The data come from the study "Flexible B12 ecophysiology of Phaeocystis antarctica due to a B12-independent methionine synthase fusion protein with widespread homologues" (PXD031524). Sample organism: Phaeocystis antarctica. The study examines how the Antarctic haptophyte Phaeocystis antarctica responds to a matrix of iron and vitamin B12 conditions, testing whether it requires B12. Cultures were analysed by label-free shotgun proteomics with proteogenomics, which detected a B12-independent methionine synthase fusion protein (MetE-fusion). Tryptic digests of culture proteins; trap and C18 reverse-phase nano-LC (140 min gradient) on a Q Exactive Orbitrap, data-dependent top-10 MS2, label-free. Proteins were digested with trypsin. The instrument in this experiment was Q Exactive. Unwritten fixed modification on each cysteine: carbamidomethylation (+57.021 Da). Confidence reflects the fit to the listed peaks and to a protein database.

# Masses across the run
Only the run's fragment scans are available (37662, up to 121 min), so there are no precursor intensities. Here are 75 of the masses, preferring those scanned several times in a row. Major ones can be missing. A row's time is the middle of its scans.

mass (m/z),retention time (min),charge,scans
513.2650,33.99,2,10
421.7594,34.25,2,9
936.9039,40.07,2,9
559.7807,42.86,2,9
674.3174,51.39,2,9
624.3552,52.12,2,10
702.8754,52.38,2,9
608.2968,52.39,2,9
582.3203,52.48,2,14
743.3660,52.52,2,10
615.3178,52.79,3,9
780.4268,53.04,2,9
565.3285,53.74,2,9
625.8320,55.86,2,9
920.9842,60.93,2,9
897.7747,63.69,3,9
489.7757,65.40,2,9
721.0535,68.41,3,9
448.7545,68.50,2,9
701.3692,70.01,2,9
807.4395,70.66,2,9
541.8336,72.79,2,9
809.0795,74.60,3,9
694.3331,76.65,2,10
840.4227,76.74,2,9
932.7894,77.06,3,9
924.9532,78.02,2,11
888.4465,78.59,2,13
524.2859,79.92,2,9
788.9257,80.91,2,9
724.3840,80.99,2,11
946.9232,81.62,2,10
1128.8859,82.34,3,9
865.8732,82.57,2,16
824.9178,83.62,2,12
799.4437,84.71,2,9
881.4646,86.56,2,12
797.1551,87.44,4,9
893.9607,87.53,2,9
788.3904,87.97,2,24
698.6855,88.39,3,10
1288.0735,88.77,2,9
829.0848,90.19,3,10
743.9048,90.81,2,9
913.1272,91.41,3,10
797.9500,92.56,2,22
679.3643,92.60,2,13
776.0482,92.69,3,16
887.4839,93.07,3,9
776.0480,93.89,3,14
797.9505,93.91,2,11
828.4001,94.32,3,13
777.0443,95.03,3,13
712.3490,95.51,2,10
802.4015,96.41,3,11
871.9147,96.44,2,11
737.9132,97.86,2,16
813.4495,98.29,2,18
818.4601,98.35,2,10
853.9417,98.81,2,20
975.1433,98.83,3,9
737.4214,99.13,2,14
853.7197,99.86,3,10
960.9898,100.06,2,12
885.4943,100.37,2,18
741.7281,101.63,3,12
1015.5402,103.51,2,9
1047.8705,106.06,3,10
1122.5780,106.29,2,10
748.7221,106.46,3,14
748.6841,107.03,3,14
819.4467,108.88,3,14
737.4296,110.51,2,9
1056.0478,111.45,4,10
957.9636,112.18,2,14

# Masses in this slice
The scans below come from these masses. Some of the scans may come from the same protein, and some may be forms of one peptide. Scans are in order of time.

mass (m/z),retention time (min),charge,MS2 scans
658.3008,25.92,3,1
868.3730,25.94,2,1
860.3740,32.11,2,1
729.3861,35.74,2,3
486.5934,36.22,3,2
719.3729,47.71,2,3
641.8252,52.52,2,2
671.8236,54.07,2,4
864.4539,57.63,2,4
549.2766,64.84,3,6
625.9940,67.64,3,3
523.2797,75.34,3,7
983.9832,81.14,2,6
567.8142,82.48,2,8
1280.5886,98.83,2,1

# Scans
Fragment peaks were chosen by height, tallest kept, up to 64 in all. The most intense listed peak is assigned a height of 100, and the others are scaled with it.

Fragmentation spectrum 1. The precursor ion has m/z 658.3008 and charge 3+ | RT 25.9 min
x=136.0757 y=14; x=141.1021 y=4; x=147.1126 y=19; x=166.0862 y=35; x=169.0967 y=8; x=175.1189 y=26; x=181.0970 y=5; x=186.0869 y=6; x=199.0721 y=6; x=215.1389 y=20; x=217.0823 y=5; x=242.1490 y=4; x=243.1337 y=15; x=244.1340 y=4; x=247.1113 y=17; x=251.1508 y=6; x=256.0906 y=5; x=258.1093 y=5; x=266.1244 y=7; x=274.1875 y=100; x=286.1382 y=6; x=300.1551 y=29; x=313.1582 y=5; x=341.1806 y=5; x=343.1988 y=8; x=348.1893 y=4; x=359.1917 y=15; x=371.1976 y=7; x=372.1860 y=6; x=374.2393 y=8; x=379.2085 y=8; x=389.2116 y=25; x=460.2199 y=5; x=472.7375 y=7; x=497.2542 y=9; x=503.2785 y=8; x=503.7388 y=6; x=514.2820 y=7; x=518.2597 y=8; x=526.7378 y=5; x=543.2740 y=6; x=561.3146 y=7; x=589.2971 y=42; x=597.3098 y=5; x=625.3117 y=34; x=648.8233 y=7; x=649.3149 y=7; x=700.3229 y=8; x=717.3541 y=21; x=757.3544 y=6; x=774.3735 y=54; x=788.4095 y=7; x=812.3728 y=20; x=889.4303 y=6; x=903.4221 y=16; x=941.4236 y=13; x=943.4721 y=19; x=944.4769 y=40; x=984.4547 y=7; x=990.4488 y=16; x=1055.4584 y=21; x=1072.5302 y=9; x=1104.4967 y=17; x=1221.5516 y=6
Peptide candidates:
1. VM[Oxidation]IHQPM[Oxidation]GGSEGQAEDVR (confident)
Source protein: ATP-dependent Clp protease proteolytic subunit (PANT1444_LOCUS7693, A0A7S0HKU4)
Peak identities: 175.1189 -> y1; 186.0869 -> internal GQ; 199.0721 -> internal SE-H2O; 217.0823 -> internal SE; 247.1113 -> b2; 251.1508 -> internal IH; 266.1244 -> internal HQ; 274.1875 -> y2; 313.1582 -> b5++; 372.1860 -> y3-NH3; 379.2085 -> internal IHQ; 389.2116 -> y3; 497.2542 -> b4; 518.2597 -> y4; 526.7378 -> b10-H2O++; 561.3146 -> b5-CH4SO; 589.2971 -> y5; 625.3117 -> b5; 700.3229 -> y6-NH3; 717.3541 -> y6; 757.3544 -> y7-NH3; 774.3735 -> y7; 903.4221 -> y8; 990.4488 -> y9; 1104.4967 -> y11

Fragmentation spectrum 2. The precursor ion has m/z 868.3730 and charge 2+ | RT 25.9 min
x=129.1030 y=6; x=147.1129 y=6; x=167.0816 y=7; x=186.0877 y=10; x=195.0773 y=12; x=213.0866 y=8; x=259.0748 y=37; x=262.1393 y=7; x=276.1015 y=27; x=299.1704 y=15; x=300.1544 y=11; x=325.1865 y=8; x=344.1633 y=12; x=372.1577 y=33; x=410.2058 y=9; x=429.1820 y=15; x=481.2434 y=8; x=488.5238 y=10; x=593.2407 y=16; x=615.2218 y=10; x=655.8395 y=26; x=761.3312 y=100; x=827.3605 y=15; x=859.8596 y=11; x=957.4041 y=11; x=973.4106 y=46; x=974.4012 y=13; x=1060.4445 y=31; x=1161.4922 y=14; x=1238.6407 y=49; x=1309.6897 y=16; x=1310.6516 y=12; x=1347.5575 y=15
Peptide candidates:
1. QM[Oxidation]LGETSPDPASDEDK (confident)
Source protein: DUF305 domain-containing protein (PANT1444_LOCUS6710, A0A7S0EDW2)
Peak identities: 129.1030 -> y1-H2O; 147.1129 -> y1; 213.0866 -> internal PD; 259.0748 -> b2-NH3; 262.1393 -> y2; 276.1015 -> b2; 300.1544 -> internal LGE; 325.1865 -> b3-CH4SO; 372.1577 -> b3-NH3; 429.1820 -> b4-NH3; 593.2407 -> y5; 615.2218 -> internal PASDED; 761.3312 -> y7; 859.8596 -> precursor-NH3++; 957.4041 -> b9-H2O; 973.4106 -> y9; 1060.4445 -> y10; 1161.4922 -> y11; 1347.5575 -> y13

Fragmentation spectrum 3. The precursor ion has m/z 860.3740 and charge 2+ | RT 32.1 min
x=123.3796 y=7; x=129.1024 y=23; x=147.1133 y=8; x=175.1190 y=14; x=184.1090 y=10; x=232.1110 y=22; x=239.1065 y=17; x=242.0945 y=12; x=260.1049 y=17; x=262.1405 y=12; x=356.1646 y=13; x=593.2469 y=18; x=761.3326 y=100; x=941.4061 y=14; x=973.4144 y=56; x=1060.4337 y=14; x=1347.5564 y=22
Compared with scan 2, this peptide measures about 16.00 Da lighter. Recurring here: that scan's y1, y2, y5, y7, y9 and y13. Shifted by that mass: scan 2's b2 to 260.1049.
Peptide candidates:
1. QMLGETSPDPASDEDK (confident)
Source protein: DUF305 domain-containing protein (PANT1444_LOCUS6710, A0A7S0EDW2)
Peak identities: 129.1024 -> y1-H2O; 147.1133 -> y1; 232.1110 -> a2; 242.0945 -> b2-H2O; 260.1049 -> b2; 262.1405 -> y2; 356.1646 -> b3-NH3; 593.2469 -> y5; 761.3326 -> y7; 941.4061 -> b9-H2O; 973.4144 -> y9; 1347.5564 -> y13

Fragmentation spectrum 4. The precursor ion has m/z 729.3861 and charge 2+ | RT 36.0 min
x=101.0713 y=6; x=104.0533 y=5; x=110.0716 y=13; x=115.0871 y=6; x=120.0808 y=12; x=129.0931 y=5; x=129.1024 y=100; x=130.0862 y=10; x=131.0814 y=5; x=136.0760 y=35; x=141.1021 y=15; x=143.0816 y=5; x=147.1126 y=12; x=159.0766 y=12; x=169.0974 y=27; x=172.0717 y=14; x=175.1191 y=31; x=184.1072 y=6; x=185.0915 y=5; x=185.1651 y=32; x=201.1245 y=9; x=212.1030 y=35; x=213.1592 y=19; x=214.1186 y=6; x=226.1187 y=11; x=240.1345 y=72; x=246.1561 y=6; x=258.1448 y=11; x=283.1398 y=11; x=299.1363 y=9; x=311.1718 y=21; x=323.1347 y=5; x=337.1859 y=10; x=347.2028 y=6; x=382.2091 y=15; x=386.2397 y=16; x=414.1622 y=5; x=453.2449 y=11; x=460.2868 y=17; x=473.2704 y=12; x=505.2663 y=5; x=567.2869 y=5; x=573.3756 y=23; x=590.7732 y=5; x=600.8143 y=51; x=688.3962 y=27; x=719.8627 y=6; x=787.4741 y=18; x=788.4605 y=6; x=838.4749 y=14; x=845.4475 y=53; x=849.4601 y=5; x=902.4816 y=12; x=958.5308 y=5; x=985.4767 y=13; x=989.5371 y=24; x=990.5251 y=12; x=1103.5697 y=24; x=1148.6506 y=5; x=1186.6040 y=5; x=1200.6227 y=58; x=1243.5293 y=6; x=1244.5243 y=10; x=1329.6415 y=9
Peptide candidates:
1. KEPNSDVDIITAR (confident)
Source protein: Large ribosomal subunit protein uL2m (rpl2, G9FI66)
Peak identities: 175.1191 -> y1; 240.1345 -> b2-H2O; 246.1561 -> y2; 258.1448 -> b2; 299.1363 -> internal PNS; 337.1859 -> b3-H2O; 347.2028 -> y3; 414.1622 -> internal PNSD; 460.2868 -> y4; 573.3756 -> y5; 600.8143 -> y11++; 688.3962 -> y6; 787.4741 -> y7; 902.4816 -> y8; 989.5371 -> y9; 1103.5697 -> y10; 1200.6227 -> y11

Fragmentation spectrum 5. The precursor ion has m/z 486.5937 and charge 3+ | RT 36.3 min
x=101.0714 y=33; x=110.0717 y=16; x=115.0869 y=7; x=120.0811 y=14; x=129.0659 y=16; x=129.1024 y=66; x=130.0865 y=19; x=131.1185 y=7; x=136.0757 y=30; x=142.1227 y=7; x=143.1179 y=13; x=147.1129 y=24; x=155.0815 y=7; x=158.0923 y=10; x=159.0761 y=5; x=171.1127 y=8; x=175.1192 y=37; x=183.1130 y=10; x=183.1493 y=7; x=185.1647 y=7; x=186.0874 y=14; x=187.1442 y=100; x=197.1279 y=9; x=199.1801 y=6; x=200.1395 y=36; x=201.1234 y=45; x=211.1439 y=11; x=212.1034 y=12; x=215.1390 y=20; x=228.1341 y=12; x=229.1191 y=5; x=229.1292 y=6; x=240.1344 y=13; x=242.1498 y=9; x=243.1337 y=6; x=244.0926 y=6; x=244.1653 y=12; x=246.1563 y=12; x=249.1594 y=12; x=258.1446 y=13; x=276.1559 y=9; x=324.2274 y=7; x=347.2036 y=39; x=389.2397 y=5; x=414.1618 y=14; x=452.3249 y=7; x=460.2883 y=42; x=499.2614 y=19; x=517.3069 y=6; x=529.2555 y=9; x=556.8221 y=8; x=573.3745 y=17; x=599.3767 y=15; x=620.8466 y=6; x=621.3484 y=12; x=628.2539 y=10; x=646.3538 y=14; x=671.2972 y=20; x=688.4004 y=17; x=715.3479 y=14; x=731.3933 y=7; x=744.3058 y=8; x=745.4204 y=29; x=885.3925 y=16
Same neutral mass as scan 4, at another charge and at about the same time. The peaks in common include that scan's b2, y1, y2, y3, y4, y5 and y6.
Peptide candidates:
1. KEPNSDVDIITAR (confident)
Source protein: Large ribosomal subunit protein uL2m (rpl2, G9FI66)
Peak identities: 158.0923 -> y1-NH3; 175.1192 -> y1; 229.1292 -> y2-NH3; 240.1344 -> b2-H2O; 246.1563 -> y2; 258.1446 -> b2; 347.2036 -> y3; 414.1618 -> internal PNSD; 460.2883 -> y4; 573.3745 -> y5; 628.2539 -> internal PNSDVD; 671.2972 -> b6; 688.4004 -> y6; 885.3925 -> b8

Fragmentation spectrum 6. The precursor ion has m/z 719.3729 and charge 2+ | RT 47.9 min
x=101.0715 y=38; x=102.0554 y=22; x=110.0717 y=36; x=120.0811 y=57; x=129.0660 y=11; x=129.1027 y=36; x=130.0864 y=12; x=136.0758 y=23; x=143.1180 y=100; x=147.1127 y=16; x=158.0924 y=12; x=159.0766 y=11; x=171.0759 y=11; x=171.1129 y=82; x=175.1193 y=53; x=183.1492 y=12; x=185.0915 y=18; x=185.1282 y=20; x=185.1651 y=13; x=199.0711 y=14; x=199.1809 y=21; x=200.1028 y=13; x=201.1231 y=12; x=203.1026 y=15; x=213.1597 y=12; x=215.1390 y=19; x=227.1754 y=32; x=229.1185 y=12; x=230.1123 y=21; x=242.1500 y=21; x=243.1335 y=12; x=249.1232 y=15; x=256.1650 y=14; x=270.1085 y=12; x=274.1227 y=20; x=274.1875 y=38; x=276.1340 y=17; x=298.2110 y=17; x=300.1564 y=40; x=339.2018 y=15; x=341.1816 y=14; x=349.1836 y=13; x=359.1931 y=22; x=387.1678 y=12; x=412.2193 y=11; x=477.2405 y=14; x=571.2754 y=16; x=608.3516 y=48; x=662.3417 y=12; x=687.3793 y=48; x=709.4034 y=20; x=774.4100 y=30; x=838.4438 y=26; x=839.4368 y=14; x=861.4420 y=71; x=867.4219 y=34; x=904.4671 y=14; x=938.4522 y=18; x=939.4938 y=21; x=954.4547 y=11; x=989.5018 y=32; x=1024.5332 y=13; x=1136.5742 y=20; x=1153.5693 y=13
Peptide candidates:
1. LLAMAAPAGAPDPDK (probable)
Source protein: Uncharacterized protein (PANT1444_LOCUS3472, A0A7S0E3T2)
Peak identities: 129.1027 -> y1-H2O; 130.0864 -> y1-NH3; 147.1127 -> y1; 199.1809 -> a2; 227.1754 -> b2; 298.2110 -> b3; 341.1816 -> y3-H2O; 359.1931 -> y3; 571.2754 -> y5; 867.4219 -> y9; 938.4522 -> y10

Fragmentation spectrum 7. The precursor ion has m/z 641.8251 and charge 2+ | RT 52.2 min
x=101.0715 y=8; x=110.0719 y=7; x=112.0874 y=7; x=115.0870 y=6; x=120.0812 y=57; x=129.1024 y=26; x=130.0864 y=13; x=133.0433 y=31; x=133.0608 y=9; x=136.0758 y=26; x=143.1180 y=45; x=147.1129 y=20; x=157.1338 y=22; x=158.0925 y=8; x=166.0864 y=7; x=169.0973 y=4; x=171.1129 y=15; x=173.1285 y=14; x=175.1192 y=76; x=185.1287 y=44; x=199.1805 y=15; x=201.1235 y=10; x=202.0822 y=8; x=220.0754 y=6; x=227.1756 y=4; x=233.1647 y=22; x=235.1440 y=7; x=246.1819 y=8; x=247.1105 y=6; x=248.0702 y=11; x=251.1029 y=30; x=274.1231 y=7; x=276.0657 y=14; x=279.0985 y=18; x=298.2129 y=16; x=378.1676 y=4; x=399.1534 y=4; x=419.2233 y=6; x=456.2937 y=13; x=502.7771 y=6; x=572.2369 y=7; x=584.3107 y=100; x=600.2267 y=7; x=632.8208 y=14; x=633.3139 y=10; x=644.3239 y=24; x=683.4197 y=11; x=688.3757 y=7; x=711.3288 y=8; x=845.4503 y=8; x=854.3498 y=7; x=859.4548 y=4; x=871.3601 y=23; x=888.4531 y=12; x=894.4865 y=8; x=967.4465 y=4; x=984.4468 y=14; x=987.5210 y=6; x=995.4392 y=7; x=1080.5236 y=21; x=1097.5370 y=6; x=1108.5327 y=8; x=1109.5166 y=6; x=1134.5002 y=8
Peptide candidates:
1. IALLCYENGTK at M+1 (probable)
Source protein: Large ribosomal subunit protein uL2m (rpl2, G9FI66)
Peak identities: 129.1024 -> y1-H2O; 130.0864 -> y1-NH3; 133.0433 -> immonium C(cam); 136.0758 -> immonium Y; 147.1129 -> y1; 157.1338 -> a2; 185.1287 -> b2; 298.2129 -> b3; 419.2233 -> y4; 632.8208 -> precursor-NH3++; 711.3288 -> y6; 871.3601 -> y7; 984.4468 -> y8; 1097.5370 -> y9

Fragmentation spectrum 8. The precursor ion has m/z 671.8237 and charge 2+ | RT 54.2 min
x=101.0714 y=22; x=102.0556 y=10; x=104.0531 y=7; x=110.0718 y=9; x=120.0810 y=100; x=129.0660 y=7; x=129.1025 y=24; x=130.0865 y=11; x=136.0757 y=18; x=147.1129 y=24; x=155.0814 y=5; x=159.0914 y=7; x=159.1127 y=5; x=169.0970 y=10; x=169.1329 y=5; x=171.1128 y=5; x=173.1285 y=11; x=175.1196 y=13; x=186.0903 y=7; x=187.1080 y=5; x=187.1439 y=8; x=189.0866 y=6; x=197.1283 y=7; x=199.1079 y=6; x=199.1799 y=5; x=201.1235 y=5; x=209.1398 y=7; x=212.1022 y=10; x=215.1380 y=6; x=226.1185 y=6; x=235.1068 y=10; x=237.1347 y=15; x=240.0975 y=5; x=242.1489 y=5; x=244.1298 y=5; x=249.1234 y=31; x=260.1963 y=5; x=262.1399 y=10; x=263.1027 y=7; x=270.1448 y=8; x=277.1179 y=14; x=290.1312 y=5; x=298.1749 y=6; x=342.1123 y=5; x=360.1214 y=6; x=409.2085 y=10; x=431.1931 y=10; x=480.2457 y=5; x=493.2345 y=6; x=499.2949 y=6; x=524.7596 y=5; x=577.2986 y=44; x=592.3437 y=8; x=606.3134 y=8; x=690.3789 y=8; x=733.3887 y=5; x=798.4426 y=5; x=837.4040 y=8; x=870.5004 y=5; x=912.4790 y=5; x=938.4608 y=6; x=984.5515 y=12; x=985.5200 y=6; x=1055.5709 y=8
Peptide candidates:
1. FEQTM[Oxidation]LPAFDK (confident)
Source protein: Uncharacterized protein (PANT1444_LOCUS3472, A0A7S0E3T2)
Peak identities: 101.0714 -> immonium Q; 102.0556 -> immonium E; 104.0531 -> immonium M; 120.0810 -> immonium F; 129.1025 -> y1-H2O; 130.0865 -> y1-NH3; 147.1129 -> y1; 169.0970 -> internal PA; 235.1068 -> internal FD-CO; 244.1298 -> y2-H2O; 249.1234 -> a2; 262.1399 -> y2; 263.1027 -> internal FD; 277.1179 -> b2; 409.2085 -> y3; 431.1931 -> internal PAFD; 480.2457 -> y4; 524.7596 -> y9-H2O++; 577.2986 -> y5; 690.3789 -> y6; 938.4608 -> y8

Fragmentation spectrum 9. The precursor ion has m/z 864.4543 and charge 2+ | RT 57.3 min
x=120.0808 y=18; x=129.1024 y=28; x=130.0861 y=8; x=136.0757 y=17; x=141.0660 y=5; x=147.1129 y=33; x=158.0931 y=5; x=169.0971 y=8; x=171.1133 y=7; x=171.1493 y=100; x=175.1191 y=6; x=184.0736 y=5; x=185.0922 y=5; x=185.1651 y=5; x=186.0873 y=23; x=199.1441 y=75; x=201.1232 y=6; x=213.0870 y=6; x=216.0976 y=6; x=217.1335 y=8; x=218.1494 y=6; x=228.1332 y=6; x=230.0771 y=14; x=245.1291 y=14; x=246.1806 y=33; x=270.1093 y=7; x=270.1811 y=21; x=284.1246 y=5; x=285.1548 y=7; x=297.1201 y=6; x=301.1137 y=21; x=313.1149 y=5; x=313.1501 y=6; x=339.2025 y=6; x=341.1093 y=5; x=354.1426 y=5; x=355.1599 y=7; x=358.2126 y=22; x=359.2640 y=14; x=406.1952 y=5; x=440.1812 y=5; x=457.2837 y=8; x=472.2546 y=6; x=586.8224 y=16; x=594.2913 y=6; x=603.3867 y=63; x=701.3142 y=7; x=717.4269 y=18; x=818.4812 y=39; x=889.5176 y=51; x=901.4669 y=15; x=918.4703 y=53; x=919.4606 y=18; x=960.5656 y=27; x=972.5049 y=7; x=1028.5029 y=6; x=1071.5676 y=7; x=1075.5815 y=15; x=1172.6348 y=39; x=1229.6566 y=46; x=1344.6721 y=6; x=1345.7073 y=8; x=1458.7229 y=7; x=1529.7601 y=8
Peptide candidates:
1. VVANDGPDAATNPFIVK (confident)
Source protein: Acetyltransferase component of pyruvate dehydrogenase complex (PANT1444_LOCUS9103, A0A7S0EIA6)
Peak identities: 120.0808 -> immonium F; 129.1024 -> y1-H2O; 130.0861 -> y1-NH3; 147.1129 -> y1; 158.0931 -> internal AN-CO; 171.1133 -> internal VA; 171.1493 -> a2; 185.0922 -> internal PD-CO; 186.0873 -> internal AN; 199.1441 -> b2; 213.0870 -> internal PD; 216.0976 -> internal TN; 217.1335 -> internal PF-CO; 230.0771 -> internal ND; 245.1291 -> internal PF; 246.1806 -> y2; 270.1093 -> internal DGP; 270.1811 -> b3; 284.1246 -> internal PDA; 285.1548 -> internal VAN; 301.1137 -> internal AND; 313.1501 -> internal TNP; 355.1599 -> internal PDAA; 358.2126 -> internal PFI; 359.2640 -> y3; 457.2837 -> internal PFIV; 472.2546 -> internal NPFI; 586.8224 -> y11++; 603.3867 -> y5; 717.4269 -> y6; 818.4812 -> y7; 889.5176 -> y8; 960.5656 -> y9; 1075.5815 -> y10; 1172.6348 -> y11; 1229.6566 -> y12; 1344.6721 -> y13; 1458.7229 -> y14; 1529.7601 -> y15

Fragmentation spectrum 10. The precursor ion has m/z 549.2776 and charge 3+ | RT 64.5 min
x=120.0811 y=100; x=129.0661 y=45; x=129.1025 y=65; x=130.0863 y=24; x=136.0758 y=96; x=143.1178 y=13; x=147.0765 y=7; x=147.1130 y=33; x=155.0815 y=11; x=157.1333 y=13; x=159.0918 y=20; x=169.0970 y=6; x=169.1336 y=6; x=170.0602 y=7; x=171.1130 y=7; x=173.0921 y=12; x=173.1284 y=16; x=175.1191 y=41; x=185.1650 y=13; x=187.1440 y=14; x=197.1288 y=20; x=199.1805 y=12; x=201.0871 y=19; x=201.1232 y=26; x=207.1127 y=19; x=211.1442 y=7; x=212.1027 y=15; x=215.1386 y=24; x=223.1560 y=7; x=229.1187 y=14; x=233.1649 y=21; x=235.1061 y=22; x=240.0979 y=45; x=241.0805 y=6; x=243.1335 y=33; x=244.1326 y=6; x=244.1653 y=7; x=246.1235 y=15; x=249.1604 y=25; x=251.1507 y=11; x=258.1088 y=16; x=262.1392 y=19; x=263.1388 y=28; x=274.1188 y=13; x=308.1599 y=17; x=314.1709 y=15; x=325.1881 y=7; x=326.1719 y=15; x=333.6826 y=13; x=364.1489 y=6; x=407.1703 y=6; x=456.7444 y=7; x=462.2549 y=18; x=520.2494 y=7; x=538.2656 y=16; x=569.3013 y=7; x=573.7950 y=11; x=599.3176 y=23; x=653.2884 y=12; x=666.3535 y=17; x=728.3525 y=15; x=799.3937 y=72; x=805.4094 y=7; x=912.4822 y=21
Peptide candidates:
1. EQIEAYIAEHSIDK (confident)
Source protein: Uncharacterized protein (PANT1444_LOCUS3472, A0A7S0E3T2)
Peak identities: 129.1025 -> y1-H2O; 130.0863 -> y1-NH3; 136.0758 -> immonium Y; 147.1130 -> y1; 240.0979 -> b2-H2O; 241.0805 -> b2-NH3; 244.1326 -> y2-H2O; 258.1088 -> b2; 262.1392 -> y2; 314.1709 -> internal IEA; 364.1489 -> internal EAY; 456.7444 -> y8++; 462.2549 -> y4; 538.2656 -> y9++; 573.7950 -> y10++; 599.3176 -> y5; 728.3525 -> y6; 799.3937 -> y7; 912.4822 -> y8

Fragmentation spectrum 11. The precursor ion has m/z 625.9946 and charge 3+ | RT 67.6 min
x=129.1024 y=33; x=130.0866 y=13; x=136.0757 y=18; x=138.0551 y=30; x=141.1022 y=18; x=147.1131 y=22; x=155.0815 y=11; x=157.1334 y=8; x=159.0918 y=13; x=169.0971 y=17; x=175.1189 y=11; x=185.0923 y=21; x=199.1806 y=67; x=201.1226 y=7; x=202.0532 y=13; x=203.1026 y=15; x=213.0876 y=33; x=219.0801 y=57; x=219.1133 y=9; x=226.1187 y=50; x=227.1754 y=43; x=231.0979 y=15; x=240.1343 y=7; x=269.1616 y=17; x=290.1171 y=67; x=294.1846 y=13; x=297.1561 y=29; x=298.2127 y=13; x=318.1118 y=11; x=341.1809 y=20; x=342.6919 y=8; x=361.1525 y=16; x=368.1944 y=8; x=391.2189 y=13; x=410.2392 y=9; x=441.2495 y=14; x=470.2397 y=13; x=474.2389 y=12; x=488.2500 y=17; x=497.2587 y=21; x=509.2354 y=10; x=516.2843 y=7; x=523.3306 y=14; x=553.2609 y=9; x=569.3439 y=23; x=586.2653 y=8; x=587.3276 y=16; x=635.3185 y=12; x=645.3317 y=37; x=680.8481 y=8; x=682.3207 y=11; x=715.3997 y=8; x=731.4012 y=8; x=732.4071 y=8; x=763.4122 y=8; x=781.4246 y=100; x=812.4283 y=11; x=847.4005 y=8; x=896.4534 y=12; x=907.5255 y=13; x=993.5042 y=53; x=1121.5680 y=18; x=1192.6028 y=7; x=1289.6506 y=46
Compared with scan 6, this peptide measures about 438.23 Da heavier. The peaks in common include that scan's b2, b3 and y1.
Peptide candidates:
1. LLAM[Oxidation]AAPAGAPDPDKFFK (confident)
Source protein: Uncharacterized protein (PANT1444_LOCUS3472, A0A7S0E3T2)
Peak identities: 129.1024 -> y1-H2O; 130.0866 -> y1-NH3; 141.1022 -> internal AP-CO; 147.1131 -> y1; 169.0971 -> internal AP; 185.0923 -> internal PD-CO; 199.1806 -> a2; 213.0876 -> internal PD; 219.0801 -> internal AM[Oxidation]; 226.1187 -> internal PAG; 227.1754 -> b2; 240.1343 -> internal AAP; 290.1171 -> internal AM[Oxidation]A; 294.1846 -> y2; 297.1561 -> internal APAG; 298.2127 -> b3; 341.1809 -> internal PDK; 342.6919 -> y5++; 361.1525 -> internal AM[Oxidation]AA; 391.2189 -> y6++; 441.2495 -> y3; 488.2500 -> y8-H2O++; 497.2587 -> y8++; 509.2354 -> internal PAGAPD; 516.2843 -> b5; 553.2609 -> internal PDPDK; 569.3439 -> y4; 587.3276 -> b6; 635.3185 -> internal PDKFF; 645.3317 -> y12++; 680.8481 -> y13++; 763.4122 -> y6-H2O; 781.4246 -> y6; 812.4283 -> b9; 896.4534 -> y7; 993.5042 -> y8; 1121.5680 -> y10; 1192.6028 -> b13; 1289.6506 -> y12

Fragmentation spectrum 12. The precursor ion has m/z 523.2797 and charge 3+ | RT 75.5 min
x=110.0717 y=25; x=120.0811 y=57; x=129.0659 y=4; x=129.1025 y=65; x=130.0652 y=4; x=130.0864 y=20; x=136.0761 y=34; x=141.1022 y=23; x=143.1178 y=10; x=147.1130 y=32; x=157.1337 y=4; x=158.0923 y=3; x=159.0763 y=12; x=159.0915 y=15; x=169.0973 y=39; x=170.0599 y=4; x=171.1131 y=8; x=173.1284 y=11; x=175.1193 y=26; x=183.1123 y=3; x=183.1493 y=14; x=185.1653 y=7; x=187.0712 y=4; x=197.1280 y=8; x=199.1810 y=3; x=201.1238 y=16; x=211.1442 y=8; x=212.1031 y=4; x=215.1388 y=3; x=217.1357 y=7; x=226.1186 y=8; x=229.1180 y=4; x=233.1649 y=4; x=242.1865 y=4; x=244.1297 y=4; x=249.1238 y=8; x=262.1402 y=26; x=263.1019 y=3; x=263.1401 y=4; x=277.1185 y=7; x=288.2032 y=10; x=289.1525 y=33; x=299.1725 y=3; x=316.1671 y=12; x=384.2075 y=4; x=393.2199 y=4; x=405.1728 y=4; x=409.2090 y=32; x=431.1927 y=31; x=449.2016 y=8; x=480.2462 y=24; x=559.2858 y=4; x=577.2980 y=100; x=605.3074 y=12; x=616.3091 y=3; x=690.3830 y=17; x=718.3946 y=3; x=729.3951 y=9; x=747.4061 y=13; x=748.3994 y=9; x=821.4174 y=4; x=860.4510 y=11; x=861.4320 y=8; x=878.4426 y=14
Against scan 8, the neutral mass is about 225.18 Da heavier. Recurring here: that scan's y1, y2, y3, y4, y5 and y6.
Peptide candidates:
1. IKFEQTMLPAFDK (confident)
Source protein: Uncharacterized protein (PANT1444_LOCUS3472, A0A7S0E3T2)
Peak identities: 120.0811 -> immonium F; 129.1025 -> y1-H2O; 130.0864 -> y1-NH3; 141.1022 -> internal PA-CO; 147.1130 -> y1; 169.0973 -> internal PA; 183.1493 -> internal LP-CO; 211.1442 -> internal LP; 242.1865 -> b2; 244.1297 -> y2-H2O; 249.1238 -> internal FE-CO; 262.1402 -> y2; 263.1019 -> internal FD; 277.1185 -> internal FE; 289.1525 -> y5++; 316.1671 -> internal PAF; 409.2090 -> y3; 431.1927 -> internal PAFD; 480.2462 -> y4; 559.2858 -> y5-H2O; 577.2980 -> y5; 690.3830 -> y6; 729.3951 -> b6-H2O; 747.4061 -> b6; 821.4174 -> y7; 878.4426 -> b7

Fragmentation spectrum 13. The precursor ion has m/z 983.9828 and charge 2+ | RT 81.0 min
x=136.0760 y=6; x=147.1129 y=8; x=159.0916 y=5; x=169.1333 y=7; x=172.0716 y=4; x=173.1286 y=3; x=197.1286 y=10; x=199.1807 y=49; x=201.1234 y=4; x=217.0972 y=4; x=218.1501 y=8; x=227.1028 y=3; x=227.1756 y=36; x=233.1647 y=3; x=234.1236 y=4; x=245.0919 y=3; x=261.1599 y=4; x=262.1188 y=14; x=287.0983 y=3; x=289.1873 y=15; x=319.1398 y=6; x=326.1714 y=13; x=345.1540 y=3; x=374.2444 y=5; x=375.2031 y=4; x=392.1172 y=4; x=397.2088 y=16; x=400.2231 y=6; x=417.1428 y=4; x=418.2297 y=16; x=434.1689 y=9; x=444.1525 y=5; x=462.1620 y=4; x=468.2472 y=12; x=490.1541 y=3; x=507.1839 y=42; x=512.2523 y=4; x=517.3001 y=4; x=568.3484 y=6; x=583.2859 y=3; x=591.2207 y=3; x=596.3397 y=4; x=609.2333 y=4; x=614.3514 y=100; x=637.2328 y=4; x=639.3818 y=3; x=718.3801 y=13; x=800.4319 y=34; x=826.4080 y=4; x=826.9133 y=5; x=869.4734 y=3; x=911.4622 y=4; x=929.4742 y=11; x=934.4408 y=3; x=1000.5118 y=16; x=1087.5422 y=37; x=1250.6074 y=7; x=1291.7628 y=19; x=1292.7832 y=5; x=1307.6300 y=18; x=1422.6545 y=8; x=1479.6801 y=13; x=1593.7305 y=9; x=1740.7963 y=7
Peptide candidates:
1. IIFNGDGYSAEWPVEAAK (confident)
Source protein: Glutamine synthetase C-terminal domain-containing protein (PANT1444_LOCUS18541, A0A7S0HZD1)
Peak identities: 136.0760 -> immonium Y; 147.1129 -> y1; 159.0916 -> immonium W; 169.1333 -> internal PV-CO; 172.0716 -> internal NG; 197.1286 -> internal PV; 199.1807 -> a2; 201.1234 -> y2-NH3; 218.1501 -> y2; 227.1756 -> b2; 233.1647 -> internal IF-CO; 234.1236 -> internal FN-CO; 261.1599 -> internal IF; 262.1188 -> internal FN; 287.0983 -> internal NGD; 289.1873 -> y3; 319.1398 -> internal FNG; 326.1714 -> internal PVE; 374.2444 -> b3; 375.2031 -> internal IFN; 397.2088 -> internal PVEA; 400.2231 -> y4-H2O; 418.2297 -> y4; 434.1689 -> internal FNGD; 468.2472 -> internal PVEAA; 512.2523 -> internal EWPV; 517.3001 -> y5; 596.3397 -> y6-H2O; 614.3514 -> y6; 800.4319 -> y7; 911.4622 -> y8-H2O; 929.4742 -> y8; 1000.5118 -> y9; 1087.5422 -> y10; 1250.6074 -> y11; 1307.6300 -> y12; 1422.6545 -> y13; 1479.6801 -> y14; 1593.7305 -> y15; 1740.7963 -> y16

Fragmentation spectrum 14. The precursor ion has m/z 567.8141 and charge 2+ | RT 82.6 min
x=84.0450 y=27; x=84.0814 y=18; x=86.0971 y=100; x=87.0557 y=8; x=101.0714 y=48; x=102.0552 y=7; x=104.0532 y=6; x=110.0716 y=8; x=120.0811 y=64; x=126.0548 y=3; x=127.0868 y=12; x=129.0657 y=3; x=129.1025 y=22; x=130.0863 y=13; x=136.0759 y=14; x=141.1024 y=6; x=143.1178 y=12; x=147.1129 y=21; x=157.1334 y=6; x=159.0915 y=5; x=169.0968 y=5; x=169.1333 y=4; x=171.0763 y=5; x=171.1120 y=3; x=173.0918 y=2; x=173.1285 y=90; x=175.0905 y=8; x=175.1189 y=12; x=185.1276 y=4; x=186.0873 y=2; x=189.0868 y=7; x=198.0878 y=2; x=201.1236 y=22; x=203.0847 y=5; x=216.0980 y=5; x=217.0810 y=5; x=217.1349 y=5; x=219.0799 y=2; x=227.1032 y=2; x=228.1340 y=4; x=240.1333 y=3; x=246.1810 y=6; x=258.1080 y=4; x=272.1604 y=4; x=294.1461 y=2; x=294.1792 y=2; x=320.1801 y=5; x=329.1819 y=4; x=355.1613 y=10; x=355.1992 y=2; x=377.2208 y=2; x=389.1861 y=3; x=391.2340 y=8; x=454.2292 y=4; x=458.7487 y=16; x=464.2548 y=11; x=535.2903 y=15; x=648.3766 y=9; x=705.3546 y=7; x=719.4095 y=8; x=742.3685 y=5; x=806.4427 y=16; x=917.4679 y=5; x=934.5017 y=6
Peptide candidates:
1. SLQSAIASMVK (confident)
Source protein: Uncharacterized protein (PANT1444_LOCUS3472, A0A7S0E3T2)
Peak identities: 84.0450 -> immonium Q-NH3; 84.0814 -> immonium K-NH3; 86.0971 -> immonium L/I; 101.0714 -> immonium Q; 104.0532 -> immonium M; 129.1025 -> y1-H2O; 130.0863 -> y1-NH3; 147.1129 -> y1; 157.1334 -> internal AI-CO; 173.1285 -> a2; 185.1276 -> internal AI; 198.0878 -> internal QS-H2O; 201.1236 -> b2; 216.0980 -> internal QS; 219.0799 -> internal SM; 246.1810 -> y2; 272.1604 -> internal SAI; 329.1819 -> b3; 377.2208 -> y3; 389.1861 -> internal ASMV; 458.7487 -> y9-H2O++; 464.2548 -> y4; 535.2903 -> y5; 648.3766 -> y6; 719.4095 -> y7; 806.4427 -> y8; 917.4679 -> y9-NH3; 934.5017 -> y9

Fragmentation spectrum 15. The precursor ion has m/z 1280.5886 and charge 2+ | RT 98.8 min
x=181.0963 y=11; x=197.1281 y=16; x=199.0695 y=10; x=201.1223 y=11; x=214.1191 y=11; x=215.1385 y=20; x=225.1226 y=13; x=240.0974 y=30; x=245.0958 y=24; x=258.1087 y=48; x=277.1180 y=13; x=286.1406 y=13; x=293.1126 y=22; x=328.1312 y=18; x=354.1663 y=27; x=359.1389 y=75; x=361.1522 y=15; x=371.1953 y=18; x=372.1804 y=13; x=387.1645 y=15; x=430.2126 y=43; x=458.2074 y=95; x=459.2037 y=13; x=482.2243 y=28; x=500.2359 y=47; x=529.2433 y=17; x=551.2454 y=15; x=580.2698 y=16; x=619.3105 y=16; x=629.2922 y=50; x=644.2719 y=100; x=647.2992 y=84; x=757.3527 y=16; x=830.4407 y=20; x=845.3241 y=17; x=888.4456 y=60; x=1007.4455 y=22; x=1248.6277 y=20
Peptide candidates: no reliable match

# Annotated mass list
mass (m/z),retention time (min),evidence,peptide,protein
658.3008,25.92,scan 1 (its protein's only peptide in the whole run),VM[Oxidation]IHQPM[Oxidation]GGSEGQAEDVR,ATP-dependent Clp protease proteolytic subunit (A0A7S0HKU4) (rests on one peptide)
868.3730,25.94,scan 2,QM[Oxidation]LGETSPDPASDEDK,DUF305 domain-containing protein (A0A7S0EDW2)
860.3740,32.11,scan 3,QMLGETSPDPASDEDK,DUF305 domain-containing protein (A0A7S0EDW2)
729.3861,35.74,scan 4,KEPNSDVDIITAR,rpl2
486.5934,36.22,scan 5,KEPNSDVDIITAR,rpl2
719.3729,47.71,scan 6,LLAMAAPAGAPDPDK,Uncharacterized protein (A0A7S0E3T2)
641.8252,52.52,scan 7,IALLCYENGTK at M+1,rpl2
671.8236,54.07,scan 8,FEQTM[Oxidation]LPAFDK,Uncharacterized protein (A0A7S0E3T2)
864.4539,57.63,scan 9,VVANDGPDAATNPFIVK,Acetyltransferase component of pyruvate dehydrogenase complex (A0A7S0EIA6)
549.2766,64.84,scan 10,EQIEAYIAEHSIDK,Uncharacterized protein (A0A7S0E3T2)
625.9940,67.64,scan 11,LLAM[Oxidation]AAPAGAPDPDKFFK,Uncharacterized protein (A0A7S0E3T2)
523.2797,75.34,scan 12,IKFEQTMLPAFDK,Uncharacterized protein (A0A7S0E3T2)
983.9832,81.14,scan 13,IIFNGDGYSAEWPVEAAK,Glutamine synthetase C-terminal domain-containing protein (A0A7S0HZD1)
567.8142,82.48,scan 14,SLQSAIASMVK,Uncharacterized protein (A0A7S0E3T2)
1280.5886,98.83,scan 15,no label,-

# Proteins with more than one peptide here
- Scans 4, 5 and 7: 2 peptides of Large ribosomal subunit protein uL2m (rpl2, G9FI66). These scans cover residues 70-82 and 96-106 of its 280 residues.
- Scans 6, 8, 10, 11, 12 and 14: 6 peptides of Uncharacterized protein (PANT1444_LOCUS3472, A0A7S0E3T2). These scans cover residues 16-40, 55-72 and 207-219 of its 331 residues.